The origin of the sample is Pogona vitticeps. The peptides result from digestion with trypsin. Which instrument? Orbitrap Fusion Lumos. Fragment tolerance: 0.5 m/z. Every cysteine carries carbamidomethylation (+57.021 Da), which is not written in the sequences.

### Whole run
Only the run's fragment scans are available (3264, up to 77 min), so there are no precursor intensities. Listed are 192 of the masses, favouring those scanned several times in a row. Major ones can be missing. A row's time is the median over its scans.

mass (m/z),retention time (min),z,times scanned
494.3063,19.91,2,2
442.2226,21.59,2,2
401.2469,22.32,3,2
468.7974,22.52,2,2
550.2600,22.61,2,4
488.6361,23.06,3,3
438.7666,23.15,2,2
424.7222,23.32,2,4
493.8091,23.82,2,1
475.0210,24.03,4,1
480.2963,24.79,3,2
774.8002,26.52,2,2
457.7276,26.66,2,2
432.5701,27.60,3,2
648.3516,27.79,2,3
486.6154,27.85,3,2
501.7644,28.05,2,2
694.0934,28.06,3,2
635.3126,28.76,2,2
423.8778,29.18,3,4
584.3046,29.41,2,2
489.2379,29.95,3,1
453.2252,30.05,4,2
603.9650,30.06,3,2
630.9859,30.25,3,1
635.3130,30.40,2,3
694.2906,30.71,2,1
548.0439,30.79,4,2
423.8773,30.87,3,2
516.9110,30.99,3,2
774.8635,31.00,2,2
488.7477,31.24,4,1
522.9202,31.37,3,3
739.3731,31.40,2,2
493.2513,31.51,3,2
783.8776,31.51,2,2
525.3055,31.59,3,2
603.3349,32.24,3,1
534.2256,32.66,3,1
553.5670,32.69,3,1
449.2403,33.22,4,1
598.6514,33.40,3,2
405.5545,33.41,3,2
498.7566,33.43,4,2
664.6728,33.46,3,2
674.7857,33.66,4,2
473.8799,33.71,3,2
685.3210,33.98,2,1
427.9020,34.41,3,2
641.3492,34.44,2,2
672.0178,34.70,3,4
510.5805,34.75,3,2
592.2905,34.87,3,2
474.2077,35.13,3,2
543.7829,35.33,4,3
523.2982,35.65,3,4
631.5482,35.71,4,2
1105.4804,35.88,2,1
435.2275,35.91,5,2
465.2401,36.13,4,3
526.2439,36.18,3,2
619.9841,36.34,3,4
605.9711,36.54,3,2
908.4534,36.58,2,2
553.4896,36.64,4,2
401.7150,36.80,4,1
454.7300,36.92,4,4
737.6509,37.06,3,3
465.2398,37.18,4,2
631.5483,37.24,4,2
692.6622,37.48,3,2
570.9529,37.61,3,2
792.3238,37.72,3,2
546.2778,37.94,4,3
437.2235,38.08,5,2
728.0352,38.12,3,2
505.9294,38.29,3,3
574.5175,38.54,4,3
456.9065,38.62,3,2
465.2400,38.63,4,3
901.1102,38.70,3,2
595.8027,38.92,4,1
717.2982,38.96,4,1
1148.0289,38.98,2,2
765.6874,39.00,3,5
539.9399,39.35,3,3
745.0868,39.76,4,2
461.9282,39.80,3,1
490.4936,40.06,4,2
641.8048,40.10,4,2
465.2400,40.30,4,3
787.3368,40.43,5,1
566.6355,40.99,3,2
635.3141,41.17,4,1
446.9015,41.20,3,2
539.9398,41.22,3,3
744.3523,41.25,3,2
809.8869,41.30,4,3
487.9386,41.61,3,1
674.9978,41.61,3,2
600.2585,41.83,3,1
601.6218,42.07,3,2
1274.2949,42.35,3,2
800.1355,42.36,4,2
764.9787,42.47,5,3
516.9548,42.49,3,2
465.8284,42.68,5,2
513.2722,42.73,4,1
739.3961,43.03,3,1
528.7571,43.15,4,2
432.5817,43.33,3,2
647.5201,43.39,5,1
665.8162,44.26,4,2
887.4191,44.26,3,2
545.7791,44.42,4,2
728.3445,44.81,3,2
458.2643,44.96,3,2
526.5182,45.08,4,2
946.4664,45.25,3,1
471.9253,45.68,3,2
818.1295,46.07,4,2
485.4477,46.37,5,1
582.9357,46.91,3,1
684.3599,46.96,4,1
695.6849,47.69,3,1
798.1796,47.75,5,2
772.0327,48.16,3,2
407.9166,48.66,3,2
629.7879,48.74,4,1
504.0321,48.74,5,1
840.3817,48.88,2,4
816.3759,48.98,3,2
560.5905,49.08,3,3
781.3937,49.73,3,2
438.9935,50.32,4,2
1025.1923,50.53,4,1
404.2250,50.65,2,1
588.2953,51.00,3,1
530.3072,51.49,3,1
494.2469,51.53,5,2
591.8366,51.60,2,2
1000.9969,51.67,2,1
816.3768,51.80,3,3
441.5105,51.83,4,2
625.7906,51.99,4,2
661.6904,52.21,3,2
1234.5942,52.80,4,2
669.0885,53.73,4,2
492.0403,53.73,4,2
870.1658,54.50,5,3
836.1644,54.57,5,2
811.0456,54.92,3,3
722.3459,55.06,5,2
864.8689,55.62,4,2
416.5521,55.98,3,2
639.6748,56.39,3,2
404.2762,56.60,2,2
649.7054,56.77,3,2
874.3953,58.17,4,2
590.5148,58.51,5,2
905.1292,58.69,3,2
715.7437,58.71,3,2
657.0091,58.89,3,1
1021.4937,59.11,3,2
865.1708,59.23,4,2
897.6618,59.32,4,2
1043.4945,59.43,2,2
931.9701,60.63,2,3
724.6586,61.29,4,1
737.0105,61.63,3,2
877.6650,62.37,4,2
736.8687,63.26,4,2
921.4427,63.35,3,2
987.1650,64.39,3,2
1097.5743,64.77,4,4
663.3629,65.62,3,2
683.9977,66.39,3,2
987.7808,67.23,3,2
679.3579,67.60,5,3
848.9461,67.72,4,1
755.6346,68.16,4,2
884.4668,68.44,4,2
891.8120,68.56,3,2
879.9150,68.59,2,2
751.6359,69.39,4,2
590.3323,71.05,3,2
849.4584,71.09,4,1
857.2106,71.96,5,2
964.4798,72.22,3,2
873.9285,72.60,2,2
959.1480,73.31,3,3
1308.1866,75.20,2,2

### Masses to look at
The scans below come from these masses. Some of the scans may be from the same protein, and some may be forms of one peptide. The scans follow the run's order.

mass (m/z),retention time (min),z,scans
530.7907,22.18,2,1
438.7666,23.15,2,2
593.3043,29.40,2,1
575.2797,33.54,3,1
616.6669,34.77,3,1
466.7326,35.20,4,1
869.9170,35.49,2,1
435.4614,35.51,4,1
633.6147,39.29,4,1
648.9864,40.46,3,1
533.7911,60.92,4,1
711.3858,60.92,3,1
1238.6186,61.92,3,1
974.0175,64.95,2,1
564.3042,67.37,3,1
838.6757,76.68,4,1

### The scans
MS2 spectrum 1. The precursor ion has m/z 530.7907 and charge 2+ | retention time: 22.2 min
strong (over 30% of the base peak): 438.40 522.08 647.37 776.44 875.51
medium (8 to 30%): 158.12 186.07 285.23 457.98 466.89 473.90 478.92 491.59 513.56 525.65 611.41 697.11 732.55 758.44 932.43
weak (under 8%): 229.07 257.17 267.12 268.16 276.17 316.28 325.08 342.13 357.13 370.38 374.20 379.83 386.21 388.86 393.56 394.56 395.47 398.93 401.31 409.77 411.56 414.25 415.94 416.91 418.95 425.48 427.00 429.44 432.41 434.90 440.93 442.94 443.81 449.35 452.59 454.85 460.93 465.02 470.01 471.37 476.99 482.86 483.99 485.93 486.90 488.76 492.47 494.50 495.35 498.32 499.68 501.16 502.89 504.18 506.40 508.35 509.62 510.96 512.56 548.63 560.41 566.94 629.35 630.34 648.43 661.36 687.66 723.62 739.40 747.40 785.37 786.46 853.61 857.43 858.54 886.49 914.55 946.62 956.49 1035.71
Matches: {"NAVESKREK": "firm"}
Source protein: Pleckstrin homology domain-containing family A member 7 isoform X1 (PLEKHA7, A0A6J0UKF7)
Fragment matches: {"158.12": "a2", "186.07": "b2", "257.17": "a3", "268.16": "b3-NH3", "276.17": "y2", "285.23": "b3", "386.21": "a4", "432.41": "y3", "438.40": "y7²⁺", "457.98": "b8²⁺", "473.90": "y8²⁺", "501.16": "b5", "522.08": "precursor-H2O²⁺", "560.41": "y4", "611.41": "b6-H2O", "630.34": "y5-NH3", "647.37": "y5", "648.43": "y5 isotope", "758.44": "y6-H2O", "776.44": "y6", "785.37": "b7", "858.54": "y7-NH3", "875.51": "y7", "886.49": "a8", "914.55": "b8", "946.62": "y8"}

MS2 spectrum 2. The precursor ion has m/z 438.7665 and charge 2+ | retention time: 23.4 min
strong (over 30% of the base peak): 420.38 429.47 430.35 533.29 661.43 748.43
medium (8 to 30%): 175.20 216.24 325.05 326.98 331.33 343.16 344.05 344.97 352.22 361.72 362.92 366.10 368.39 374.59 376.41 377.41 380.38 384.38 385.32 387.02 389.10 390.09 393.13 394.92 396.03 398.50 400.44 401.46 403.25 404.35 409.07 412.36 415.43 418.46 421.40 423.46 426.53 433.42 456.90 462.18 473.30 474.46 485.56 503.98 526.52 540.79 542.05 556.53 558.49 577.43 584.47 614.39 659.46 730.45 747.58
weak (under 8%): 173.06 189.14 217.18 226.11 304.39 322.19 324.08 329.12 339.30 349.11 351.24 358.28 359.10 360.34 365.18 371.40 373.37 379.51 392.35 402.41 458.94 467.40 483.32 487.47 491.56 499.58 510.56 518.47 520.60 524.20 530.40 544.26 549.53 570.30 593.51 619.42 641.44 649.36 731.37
Matches: {"KSKISASR": "good"}
Source protein: Troponin I, cardiac muscle (TNNI3, A0ABM5EI20)
Fragment matches: {"175.20": "y1", "216.24": "b2", "344.05": "b3", "420.38": "y4", "429.47": "precursor-H2O²⁺", "533.29": "y5", "544.26": "b5", "661.43": "y6", "748.43": "y7"}

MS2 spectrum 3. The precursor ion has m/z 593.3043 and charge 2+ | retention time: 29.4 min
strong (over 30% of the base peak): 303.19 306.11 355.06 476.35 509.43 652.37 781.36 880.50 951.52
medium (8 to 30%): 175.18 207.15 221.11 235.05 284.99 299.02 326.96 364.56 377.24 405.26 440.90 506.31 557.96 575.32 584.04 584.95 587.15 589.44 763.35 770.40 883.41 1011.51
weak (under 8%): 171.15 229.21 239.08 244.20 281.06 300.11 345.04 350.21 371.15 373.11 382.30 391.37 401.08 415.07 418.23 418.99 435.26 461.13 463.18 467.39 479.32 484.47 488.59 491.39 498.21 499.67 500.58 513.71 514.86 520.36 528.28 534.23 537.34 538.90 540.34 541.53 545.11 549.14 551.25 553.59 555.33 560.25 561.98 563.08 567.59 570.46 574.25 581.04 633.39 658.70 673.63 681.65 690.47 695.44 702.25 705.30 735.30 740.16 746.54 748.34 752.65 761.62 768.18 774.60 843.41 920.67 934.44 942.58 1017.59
Matches: {"AYAVEPHDKR": "firm"}
Source protein: Troponin I, cardiac muscle (TNNI3, A0ABM5EI20)
Fragment matches: {"175.18": "y1", "207.15": "a2", "235.05": "b2", "303.19": "y2", "306.11": "b3", "326.96": "y5²⁺", "377.24": "a4", "405.26": "b4", "418.23": "y3", "440.90": "y7²⁺", "476.35": "y8²⁺", "506.31": "a5 or b9²⁺", "534.23": "b5", "537.34": "y4-H2O", "555.33": "y4", "557.96": "y9²⁺", "652.37": "y5", "763.35": "y6-H2O", "781.36": "y6", "880.50": "y7", "883.41": "b8", "934.44": "y8-NH3", "951.52": "y8", "1011.51": "b9"}

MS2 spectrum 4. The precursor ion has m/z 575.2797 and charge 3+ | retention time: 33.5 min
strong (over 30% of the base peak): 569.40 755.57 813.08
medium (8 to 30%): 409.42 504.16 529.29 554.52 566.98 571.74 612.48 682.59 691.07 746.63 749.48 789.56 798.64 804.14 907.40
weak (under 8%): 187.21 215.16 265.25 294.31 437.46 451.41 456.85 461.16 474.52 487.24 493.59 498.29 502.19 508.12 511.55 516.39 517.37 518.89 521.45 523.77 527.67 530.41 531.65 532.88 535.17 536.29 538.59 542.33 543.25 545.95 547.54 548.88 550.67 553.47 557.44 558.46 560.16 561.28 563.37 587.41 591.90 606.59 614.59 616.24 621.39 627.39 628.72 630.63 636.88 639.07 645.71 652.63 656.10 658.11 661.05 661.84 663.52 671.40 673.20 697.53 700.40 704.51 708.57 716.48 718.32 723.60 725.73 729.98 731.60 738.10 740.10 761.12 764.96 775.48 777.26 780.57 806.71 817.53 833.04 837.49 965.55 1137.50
Matches: {"VDEERYDTEARVNK": "firm"}
Source protein: Troponin I, cardiac muscle (TNNI3, A0ABM5EI20)
Fragment matches: {"187.21": "a2", "215.16": "b2", "409.42": "y7²⁺", "504.16": "y12³⁺", "516.39": "y4", "587.41": "y5", "691.07": "y11²⁺", "716.48": "y6", "746.63": "y12-H2O²⁺", "755.57": "y12²⁺", "789.56": "b13²⁺", "804.14": "y13-H2O²⁺", "813.08": "y13²⁺", "817.53": "y7", "907.40": "b7", "1137.50": "b9"}

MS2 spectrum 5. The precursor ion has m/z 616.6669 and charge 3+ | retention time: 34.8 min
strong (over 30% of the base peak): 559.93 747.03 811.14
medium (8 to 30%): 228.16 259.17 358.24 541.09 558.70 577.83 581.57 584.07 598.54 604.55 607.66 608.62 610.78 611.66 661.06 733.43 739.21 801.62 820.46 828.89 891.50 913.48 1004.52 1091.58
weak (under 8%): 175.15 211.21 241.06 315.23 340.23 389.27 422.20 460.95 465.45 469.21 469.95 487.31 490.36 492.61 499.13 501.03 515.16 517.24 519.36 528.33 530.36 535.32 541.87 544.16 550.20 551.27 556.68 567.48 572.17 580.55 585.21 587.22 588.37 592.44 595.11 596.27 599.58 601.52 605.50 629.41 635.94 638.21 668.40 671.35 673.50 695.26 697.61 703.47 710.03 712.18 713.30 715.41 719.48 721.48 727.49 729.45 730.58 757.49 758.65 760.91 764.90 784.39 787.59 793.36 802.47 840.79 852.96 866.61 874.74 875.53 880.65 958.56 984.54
Matches: {"VQKGDTKSLASDQTLTR": "firm"}
Source protein: Pleckstrin homology domain-containing family A member 7 isoform X1 (PLEKHA7, A0A6J0UKF7)
Fragment matches: {"175.15": "y1", "228.16": "b2", "259.17": "y2-NH3", "389.27": "y3", "490.36": "y4", "528.33": "b5", "541.09": "y15³⁺", "558.70": "b11²⁺ or b16³⁺", "584.07": "y16³⁺", "629.41": "b6", "661.06": "y12²⁺", "715.41": "y6-H2O", "733.43": "y6", "747.03": "y14²⁺", "757.49": "b7", "758.65": "b7 isotope", "811.14": "y15²⁺", "820.46": "y7", "891.50": "y8", "1004.52": "y9", "1091.58": "y10"}

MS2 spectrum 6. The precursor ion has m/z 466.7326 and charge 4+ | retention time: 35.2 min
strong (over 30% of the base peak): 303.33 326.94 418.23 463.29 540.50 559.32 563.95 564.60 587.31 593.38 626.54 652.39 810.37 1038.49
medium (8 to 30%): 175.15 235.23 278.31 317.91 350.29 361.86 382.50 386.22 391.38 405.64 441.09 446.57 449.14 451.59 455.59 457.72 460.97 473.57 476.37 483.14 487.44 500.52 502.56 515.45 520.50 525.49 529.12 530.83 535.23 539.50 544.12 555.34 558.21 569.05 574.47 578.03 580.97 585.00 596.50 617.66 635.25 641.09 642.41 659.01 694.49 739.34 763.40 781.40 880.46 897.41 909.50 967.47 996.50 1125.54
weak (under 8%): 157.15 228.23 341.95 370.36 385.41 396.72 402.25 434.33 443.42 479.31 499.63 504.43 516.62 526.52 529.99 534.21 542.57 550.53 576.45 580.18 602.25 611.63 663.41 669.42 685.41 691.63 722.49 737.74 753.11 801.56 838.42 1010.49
Against scan 3, the neutral mass is about 678.31 Da heavier. Shared peaks include scan 3's y2, y3, y4, y5, y5²⁺, y6, y7 and y8²⁺.
Matches: {"SSANYRAYAVEPHDKR": "firm"}
Source protein: Troponin I, cardiac muscle (TNNI3, A0ABM5EI20)
Fragment matches: {"175.15": "y1", "278.31": "y4²⁺", "303.33": "y2", "326.94": "y5²⁺", "391.38": "y6²⁺", "418.23": "y3", "476.37": "y8²⁺", "540.50": "y13³⁺", "555.34": "y4", "563.95": "y14³⁺ or b15³⁺", "593.38": "y10²⁺", "652.39": "y5", "753.11": "y12²⁺", "763.40": "y6-H2O", "781.40": "y6", "810.37": "y13²⁺", "880.46": "y7"}

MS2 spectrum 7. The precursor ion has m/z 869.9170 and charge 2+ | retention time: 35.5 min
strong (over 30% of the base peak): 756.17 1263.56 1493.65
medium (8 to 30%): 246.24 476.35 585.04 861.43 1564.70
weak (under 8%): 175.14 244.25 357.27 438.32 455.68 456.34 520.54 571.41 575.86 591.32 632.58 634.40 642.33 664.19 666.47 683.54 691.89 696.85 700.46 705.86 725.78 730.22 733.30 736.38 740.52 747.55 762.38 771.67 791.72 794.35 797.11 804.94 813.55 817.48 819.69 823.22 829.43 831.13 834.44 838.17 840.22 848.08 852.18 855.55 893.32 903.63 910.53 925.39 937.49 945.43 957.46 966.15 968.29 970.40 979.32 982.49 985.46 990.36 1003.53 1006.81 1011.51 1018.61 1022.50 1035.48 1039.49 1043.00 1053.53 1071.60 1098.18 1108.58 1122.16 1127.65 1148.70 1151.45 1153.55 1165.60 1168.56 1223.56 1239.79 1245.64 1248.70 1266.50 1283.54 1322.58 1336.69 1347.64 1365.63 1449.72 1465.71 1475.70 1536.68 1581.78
Matches: {"IDKVDEERYDTEAR": "firm"}
Source protein: Troponin I, cardiac muscle (TNNI3, A0ABM5EI20)
Fragment matches: {"175.14": "y1", "246.24": "y2", "456.34": "b4", "476.35": "y4", "520.54": "y8²⁺", "571.41": "b5", "585.04": "y9²⁺", "642.33": "y10²⁺", "691.89": "y11²⁺", "700.46": "b6", "756.17": "y12²⁺", "813.55": "y13²⁺", "829.43": "b7", "893.32": "y7-NH3", "910.53": "y7", "985.46": "b8", "1022.50": "y8-NH3", "1039.49": "y8", "1148.70": "b9", "1151.45": "y9-NH3", "1168.56": "y9", "1263.56": "b10", "1266.50": "y10-NH3", "1365.63": "y11-NH3", "1465.71": "a12", "1475.70": "b12-H2O", "1493.65": "b12", "1536.68": "a13", "1564.70": "b13"}

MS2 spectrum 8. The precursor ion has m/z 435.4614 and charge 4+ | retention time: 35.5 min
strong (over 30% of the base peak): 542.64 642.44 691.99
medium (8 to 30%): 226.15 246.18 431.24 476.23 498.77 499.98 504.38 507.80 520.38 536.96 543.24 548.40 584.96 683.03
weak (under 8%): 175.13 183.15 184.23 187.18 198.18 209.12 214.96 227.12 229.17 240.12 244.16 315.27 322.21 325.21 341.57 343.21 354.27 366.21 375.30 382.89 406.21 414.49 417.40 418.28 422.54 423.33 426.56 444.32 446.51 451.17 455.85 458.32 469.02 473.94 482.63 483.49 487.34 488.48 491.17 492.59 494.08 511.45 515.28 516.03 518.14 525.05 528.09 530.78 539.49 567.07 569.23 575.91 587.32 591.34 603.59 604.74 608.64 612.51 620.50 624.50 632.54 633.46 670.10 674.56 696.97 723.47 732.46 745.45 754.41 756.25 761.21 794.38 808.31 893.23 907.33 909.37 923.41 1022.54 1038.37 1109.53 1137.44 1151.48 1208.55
Same neutral mass as scan 7, in a different charge state and at about the same time. Shared peaks include scan 7's y1, y2, y4, y8²⁺, y9²⁺, y10²⁺ and y11²⁺.
Matches: {"IDKVDEERYDTEAR": "firm"}
Source protein: Troponin I, cardiac muscle (TNNI3, A0ABM5EI20)
Fragment matches: {"175.13": "y1", "246.18": "y2", "375.30": "y3", "431.24": "precursor-H2O⁴⁺", "458.32": "y4-H2O", "476.23": "y4", "504.38": "y12³⁺", "520.38": "y8²⁺", "536.96": "y13-H2O³⁺ or y13-NH3³⁺", "542.64": "y13³⁺", "584.96": "y9²⁺", "591.34": "y5", "642.44": "y10²⁺", "683.03": "b11²⁺ or y11-H2O²⁺", "691.99": "y11²⁺", "754.41": "y6"}

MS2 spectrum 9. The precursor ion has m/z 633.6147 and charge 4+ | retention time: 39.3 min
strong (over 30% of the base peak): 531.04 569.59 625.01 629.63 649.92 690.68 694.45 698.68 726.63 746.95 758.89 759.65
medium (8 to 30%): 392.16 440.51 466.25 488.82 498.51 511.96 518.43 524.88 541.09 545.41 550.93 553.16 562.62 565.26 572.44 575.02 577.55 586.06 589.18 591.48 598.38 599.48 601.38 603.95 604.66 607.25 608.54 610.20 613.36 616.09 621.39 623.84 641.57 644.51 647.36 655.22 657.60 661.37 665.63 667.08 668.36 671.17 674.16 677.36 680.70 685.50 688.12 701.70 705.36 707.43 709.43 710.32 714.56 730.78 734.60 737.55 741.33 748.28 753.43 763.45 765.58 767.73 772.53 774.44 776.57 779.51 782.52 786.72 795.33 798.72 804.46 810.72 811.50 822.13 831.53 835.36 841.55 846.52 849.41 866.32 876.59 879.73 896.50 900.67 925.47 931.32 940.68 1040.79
Matches: {"QEPPPPKPAPPPPPPPAAARPLRR": "firm"}
Source protein: Troponin I, cardiac muscle (TNNI3, A0ABM5EI20)
Fragment matches: {"531.04": "y15³⁺", "649.92": "y12²⁺", "694.45": "y20³⁺", "698.68": "y13²⁺", "714.56": "b14²⁺", "726.63": "y21³⁺", "746.95": "y14²⁺", "758.89": "y22³⁺", "774.44": "b7", "811.50": "b16²⁺", "879.73": "y17²⁺", "1040.79": "y20²⁺"}

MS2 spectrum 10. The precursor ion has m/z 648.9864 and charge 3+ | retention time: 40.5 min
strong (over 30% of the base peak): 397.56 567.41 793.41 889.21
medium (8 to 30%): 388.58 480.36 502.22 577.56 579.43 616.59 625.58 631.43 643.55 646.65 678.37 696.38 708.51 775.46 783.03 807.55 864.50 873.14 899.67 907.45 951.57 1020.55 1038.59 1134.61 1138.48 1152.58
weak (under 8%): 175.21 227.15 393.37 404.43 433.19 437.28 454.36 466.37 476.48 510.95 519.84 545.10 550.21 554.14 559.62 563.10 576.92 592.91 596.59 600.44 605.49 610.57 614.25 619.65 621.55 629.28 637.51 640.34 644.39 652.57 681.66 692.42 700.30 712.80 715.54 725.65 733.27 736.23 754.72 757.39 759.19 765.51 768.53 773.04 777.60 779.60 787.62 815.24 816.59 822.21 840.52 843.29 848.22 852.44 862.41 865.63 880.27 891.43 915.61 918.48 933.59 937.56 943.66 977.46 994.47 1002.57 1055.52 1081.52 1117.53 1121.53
Matches: {"SKHLLEVGSSNPESSMSR": "firm"}
Source protein: Pleckstrin homology domain-containing family A member 7 isoform X1 (PLEKHA7, A0A6J0UKF7)
Fragment matches: {"175.21": "y1", "397.56": "y7²⁺", "466.37": "b4", "480.36": "y4", "519.84": "b10²⁺", "567.41": "y5", "579.43": "b5", "616.59": "b12-H2O²⁺", "625.58": "b12²⁺", "678.37": "y6-H2O", "696.38": "y6", "708.51": "b6", "775.46": "y7-H2O", "793.41": "y7", "807.55": "b7", "864.50": "b8", "907.45": "y8", "933.59": "b9-H2O", "951.57": "b9", "994.47": "y9", "1020.55": "b10-H2O", "1038.59": "b10", "1081.52": "y10", "1134.61": "b11-H2O", "1138.48": "y11", "1152.58": "b11"}

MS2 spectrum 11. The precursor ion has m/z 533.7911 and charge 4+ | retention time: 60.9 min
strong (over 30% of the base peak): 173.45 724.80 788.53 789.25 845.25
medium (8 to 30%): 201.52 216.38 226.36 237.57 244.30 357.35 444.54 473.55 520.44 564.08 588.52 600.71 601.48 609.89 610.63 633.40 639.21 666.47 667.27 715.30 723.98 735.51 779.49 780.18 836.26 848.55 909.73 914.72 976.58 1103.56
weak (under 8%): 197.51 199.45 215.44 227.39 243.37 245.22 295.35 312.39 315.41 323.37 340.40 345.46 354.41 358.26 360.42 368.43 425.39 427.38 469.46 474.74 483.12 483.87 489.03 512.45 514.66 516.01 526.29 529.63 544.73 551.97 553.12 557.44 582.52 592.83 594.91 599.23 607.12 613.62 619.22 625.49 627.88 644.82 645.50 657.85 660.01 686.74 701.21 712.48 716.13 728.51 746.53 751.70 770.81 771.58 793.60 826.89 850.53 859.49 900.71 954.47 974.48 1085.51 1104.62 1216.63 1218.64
Matches: {"SINEIEDLNQKIFDLRGK": "firm"}
Source protein: Troponin I, cardiac muscle (TNNI3, A0ABM5EI20)
Fragment matches: {"173.45": "a2", "201.52": "b2", "237.57": "y4²⁺", "315.41": "b3", "360.42": "y3", "427.38": "b4-NH3", "444.54": "b4", "473.55": "y4", "474.74": "y4 isotope", "553.12": "y9²⁺", "557.44": "b5", "564.08": "y14³⁺", "588.52": "y5", "609.89": "y10²⁺", "666.47": "y11²⁺", "715.30": "y12-H2O²⁺", "723.98": "y12²⁺", "735.51": "y6", "788.53": "y13²⁺", "836.26": "y14-H2O²⁺", "845.25": "y14²⁺", "848.55": "y7", "909.73": "y15²⁺", "914.72": "b8", "976.58": "y8"}

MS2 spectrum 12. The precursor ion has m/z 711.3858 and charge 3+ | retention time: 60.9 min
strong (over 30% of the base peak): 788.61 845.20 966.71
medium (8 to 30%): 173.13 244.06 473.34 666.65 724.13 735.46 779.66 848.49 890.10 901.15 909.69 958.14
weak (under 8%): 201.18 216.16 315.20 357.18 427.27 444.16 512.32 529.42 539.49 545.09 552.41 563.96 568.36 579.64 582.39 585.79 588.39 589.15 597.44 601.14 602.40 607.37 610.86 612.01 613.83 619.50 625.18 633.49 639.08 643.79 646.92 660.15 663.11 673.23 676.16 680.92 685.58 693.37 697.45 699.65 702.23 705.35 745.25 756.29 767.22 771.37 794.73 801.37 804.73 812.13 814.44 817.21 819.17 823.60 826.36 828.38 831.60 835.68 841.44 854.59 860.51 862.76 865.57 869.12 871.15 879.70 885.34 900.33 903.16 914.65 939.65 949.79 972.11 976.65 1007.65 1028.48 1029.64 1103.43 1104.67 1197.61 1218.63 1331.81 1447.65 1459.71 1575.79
The same neutral mass as scan 11, at another charge and at about the same time. Shared peaks include that scan's y6, y7, y8, y11²⁺, y12²⁺, y13²⁺, y14²⁺ and y15²⁺.
Matches: {"SINEIEDLNQKIFDLRGK": "firm"}
Source protein: Troponin I, cardiac muscle (TNNI3, A0ABM5EI20)
Fragment matches: {"173.13": "a2", "201.18": "b2", "315.20": "b3", "444.16": "b4", "473.34": "y4", "588.39": "y5", "666.65": "y11²⁺", "724.13": "y12²⁺", "735.46": "y6", "779.66": "y13-H2O²⁺", "788.61": "y13²⁺", "801.37": "b7", "845.20": "y14²⁺", "848.49": "y7", "909.69": "y15²⁺", "966.71": "y16²⁺", "976.65": "y8", "1028.48": "b9", "1104.67": "y9", "1218.63": "y10", "1331.81": "y11", "1575.79": "y13"}

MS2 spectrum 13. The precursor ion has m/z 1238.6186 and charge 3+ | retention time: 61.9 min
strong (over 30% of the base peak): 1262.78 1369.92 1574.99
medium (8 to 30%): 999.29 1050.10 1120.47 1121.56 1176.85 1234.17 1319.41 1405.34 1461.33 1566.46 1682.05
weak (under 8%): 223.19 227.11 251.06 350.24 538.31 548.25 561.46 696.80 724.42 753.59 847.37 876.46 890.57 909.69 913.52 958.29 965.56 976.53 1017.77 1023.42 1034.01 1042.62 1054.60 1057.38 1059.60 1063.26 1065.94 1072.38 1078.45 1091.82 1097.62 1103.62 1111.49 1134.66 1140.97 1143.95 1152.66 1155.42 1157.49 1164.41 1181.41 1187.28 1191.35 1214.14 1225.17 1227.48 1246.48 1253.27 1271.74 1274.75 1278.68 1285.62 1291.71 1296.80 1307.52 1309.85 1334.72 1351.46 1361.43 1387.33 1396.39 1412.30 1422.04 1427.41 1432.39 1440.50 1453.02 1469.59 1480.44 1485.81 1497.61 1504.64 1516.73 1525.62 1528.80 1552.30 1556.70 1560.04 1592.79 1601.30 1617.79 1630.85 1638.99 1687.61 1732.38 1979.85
Matches: {"SYVSEPELATIGDLNQPSSGYLGVDTRYQTLPSR": "firm"}
Source protein: Pleckstrin homology domain-containing family A member 7 isoform X1 (PLEKHA7, A0A6J0UKF7)
Fragment matches: {"223.19": "a2", "251.06": "b2", "350.24": "b3", "548.25": "b5-H2O", "976.53": "b9", "999.29": "y18²⁺", "1059.60": "b10-H2O", "1063.26": "y19²⁺", "1103.62": "y9-H2O", "1120.47": "y20²⁺", "1121.56": "y9", "1176.85": "y21²⁺", "1234.17": "y22²⁺", "1262.78": "y23²⁺", "1319.41": "y24²⁺", "1369.92": "y25²⁺", "1405.34": "y26²⁺", "1461.33": "y27²⁺", "1574.99": "y29²⁺", "1732.38": "y32²⁺"}

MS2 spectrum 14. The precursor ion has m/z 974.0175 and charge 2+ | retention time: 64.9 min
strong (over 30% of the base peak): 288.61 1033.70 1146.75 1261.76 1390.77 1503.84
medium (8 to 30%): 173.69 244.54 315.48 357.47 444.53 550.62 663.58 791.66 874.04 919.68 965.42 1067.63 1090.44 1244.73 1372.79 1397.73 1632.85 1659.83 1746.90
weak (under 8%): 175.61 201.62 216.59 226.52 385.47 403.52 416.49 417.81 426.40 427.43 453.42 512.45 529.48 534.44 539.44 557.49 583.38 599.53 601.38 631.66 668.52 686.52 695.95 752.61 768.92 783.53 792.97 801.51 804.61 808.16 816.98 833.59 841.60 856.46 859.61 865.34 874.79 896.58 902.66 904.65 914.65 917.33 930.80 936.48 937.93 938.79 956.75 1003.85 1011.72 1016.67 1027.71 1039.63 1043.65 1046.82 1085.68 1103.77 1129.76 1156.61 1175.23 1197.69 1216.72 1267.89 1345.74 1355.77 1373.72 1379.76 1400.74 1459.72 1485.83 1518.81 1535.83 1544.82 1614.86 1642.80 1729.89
Compared with scan 11, this peptide measures about 185.11 Da lighter. Shared peaks include that scan's b3, b4, b5 and b8. Moved by the same mass: scan 11's y4 to 288.61 (y2 here), y5 to 403.52 (y3 here), y6 to 550.62 (y4 here), y7 to 663.58 (y5 here), y8 to 791.66 (y6 here).
Matches: {"SINEIEDLNQKIFDLR": "firm"}
Source protein: Troponin I, cardiac muscle (TNNI3, A0ABM5EI20)
Fragment matches: {"288.61": "y2", "315.48": "b3", "403.52": "y3", "426.40": "b4-H2O", "427.43": "b4-NH3", "444.53": "b4", "529.48": "a5", "539.44": "b5-H2O", "550.62": "y4", "557.49": "b5", "663.58": "y5", "668.52": "b6-H2O", "686.52": "b6", "752.61": "y12²⁺", "783.53": "b7-H2O", "791.66": "y6", "801.51": "b7", "874.04": "y14²⁺", "896.58": "b8-H2O", "902.66": "y7-NH3", "914.65": "b8", "919.68": "y7", "965.42": "precursor-H2O²⁺", "1016.67": "y8-NH3", "1033.70": "y8", "1129.76": "y9-NH3", "1146.75": "y9", "1156.61": "b10", "1244.73": "y10-NH3", "1261.76": "y10", "1372.79": "y11-H2O", "1379.76": "b12-H2O", "1390.77": "y11", "1397.73": "b12", "1485.83": "y12-H2O", "1503.84": "y12", "1544.82": "b13", "1614.86": "y13-H2O", "1632.85": "y13", "1642.80": "b14-NH3", "1659.83": "b14", "1729.89": "y14-NH3", "1746.90": "y14"}

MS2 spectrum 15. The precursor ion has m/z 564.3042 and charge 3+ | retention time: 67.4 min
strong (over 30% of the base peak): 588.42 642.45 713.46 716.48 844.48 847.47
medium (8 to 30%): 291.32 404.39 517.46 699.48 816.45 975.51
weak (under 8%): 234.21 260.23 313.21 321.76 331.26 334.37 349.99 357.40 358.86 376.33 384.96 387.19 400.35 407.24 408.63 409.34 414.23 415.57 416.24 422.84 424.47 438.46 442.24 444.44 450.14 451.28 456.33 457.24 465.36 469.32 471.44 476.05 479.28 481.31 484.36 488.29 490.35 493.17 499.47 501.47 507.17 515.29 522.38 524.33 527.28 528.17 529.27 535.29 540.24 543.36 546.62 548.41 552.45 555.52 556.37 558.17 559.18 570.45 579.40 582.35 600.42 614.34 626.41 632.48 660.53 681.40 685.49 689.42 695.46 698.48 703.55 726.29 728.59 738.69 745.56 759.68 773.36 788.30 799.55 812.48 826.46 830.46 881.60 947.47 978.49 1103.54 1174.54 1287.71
Matches: {"VRLSADAMMQALLGSK": "firm"}
Source protein: Troponin I, cardiac muscle (TNNI3, A0ABM5EI20)
Fragment matches: {"234.21": "y2", "291.32": "y3", "404.39": "y4", "456.33": "b4", "517.46": "y5", "527.28": "b5", "528.17": "b5 isotope", "570.45": "y6-H2O", "588.42": "y6", "642.45": "b6", "695.46": "b7-H2O", "698.48": "y7-H2O", "699.48": "y7-NH3", "713.46": "b7", "716.48": "y7", "816.45": "a8", "844.48": "b8", "847.47": "y8", "975.51": "b9", "978.49": "y9", "1103.54": "b10", "1174.54": "b11", "1287.71": "b12"}

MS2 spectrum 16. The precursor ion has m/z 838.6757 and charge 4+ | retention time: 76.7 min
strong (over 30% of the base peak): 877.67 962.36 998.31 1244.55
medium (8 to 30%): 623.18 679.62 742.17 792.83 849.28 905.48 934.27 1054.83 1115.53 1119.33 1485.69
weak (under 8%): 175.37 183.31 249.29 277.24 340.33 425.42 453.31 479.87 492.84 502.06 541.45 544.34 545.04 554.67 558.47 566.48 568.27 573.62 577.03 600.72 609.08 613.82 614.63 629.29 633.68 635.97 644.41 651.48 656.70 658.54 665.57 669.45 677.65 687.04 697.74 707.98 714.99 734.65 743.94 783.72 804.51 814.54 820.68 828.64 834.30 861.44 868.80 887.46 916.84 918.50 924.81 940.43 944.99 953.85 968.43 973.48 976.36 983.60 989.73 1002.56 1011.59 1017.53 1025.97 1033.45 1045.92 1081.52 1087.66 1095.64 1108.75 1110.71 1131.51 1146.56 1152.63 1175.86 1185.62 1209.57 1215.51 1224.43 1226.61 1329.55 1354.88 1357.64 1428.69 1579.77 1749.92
Matches: {"YLTEHCTPLELAGLGLTELQELCRELHR": "firm"}
Source protein: Troponin I, cardiac muscle (TNNI3, A0ABM5EI20)
Fragment matches: {"453.31": "b7²⁺", "558.47": "b9²⁺", "623.18": "y15³⁺ or b10²⁺", "679.62": "b11²⁺", "714.99": "b12²⁺", "742.17": "y11²⁺", "792.83": "y12²⁺", "804.51": "b6", "834.30": "precursor-H2O⁴⁺", "849.28": "y13²⁺", "877.67": "y14²⁺", "887.46": "b7-H2O", "905.48": "b7", "934.27": "y15²⁺", "962.36": "y16²⁺", "998.31": "y17²⁺", "1054.83": "y18²⁺", "1115.53": "b9", "1119.33": "y19²⁺", "1175.86": "y20²⁺", "1224.43": "y21²⁺", "1244.55": "b10", "1357.64": "b11", "1428.69": "b12", "1485.69": "b13"}

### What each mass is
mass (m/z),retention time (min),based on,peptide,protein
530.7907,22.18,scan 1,NAVESKREK,PLEKHA7
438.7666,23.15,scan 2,KSKISASR,TNNI3
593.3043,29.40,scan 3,AYAVEPHDKR,TNNI3
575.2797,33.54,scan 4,VDEERYDTEARVNK,TNNI3
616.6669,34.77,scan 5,VQKGDTKSLASDQTLTR,PLEKHA7
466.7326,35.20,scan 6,SSANYRAYAVEPHDKR,TNNI3
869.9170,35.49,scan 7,IDKVDEERYDTEAR,TNNI3
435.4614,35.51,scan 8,IDKVDEERYDTEAR,TNNI3
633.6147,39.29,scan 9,QEPPPPKPAPPPPPPPAAARPLRR,TNNI3
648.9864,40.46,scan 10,SKHLLEVGSSNPESSMSR,PLEKHA7
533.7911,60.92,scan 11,SINEIEDLNQKIFDLRGK,TNNI3
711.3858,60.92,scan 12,SINEIEDLNQKIFDLRGK,TNNI3
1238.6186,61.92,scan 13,SYVSEPELATIGDLNQPSSGYLGVDTRYQTLPSR,PLEKHA7
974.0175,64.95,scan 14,SINEIEDLNQKIFDLR,TNNI3
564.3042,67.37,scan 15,VRLSADAMMQALLGSK,TNNI3
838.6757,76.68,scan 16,YLTEHCTPLELAGLGLTELQELCRELHR,TNNI3

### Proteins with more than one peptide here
- Scans 1, 5, 10 and 13: 4 peptides of Pleckstrin homology domain-containing family A member 7 isoform X1 (PLEKHA7, A0A6J0UKF7). These scans cover residues 360-386, 446-462 and 991-1024 of its 1290 residues.
- Scans 2, 3, 4, 6, 7, 8, 9, 11, 12, 14, 15 and 16: 10 peptides of Troponin I, cardiac muscle (TNNI3, A0ABM5EI20). These scans cover residues 31-54, 56-79, 109-136, 138-172 and 181-196 of its 250 residues.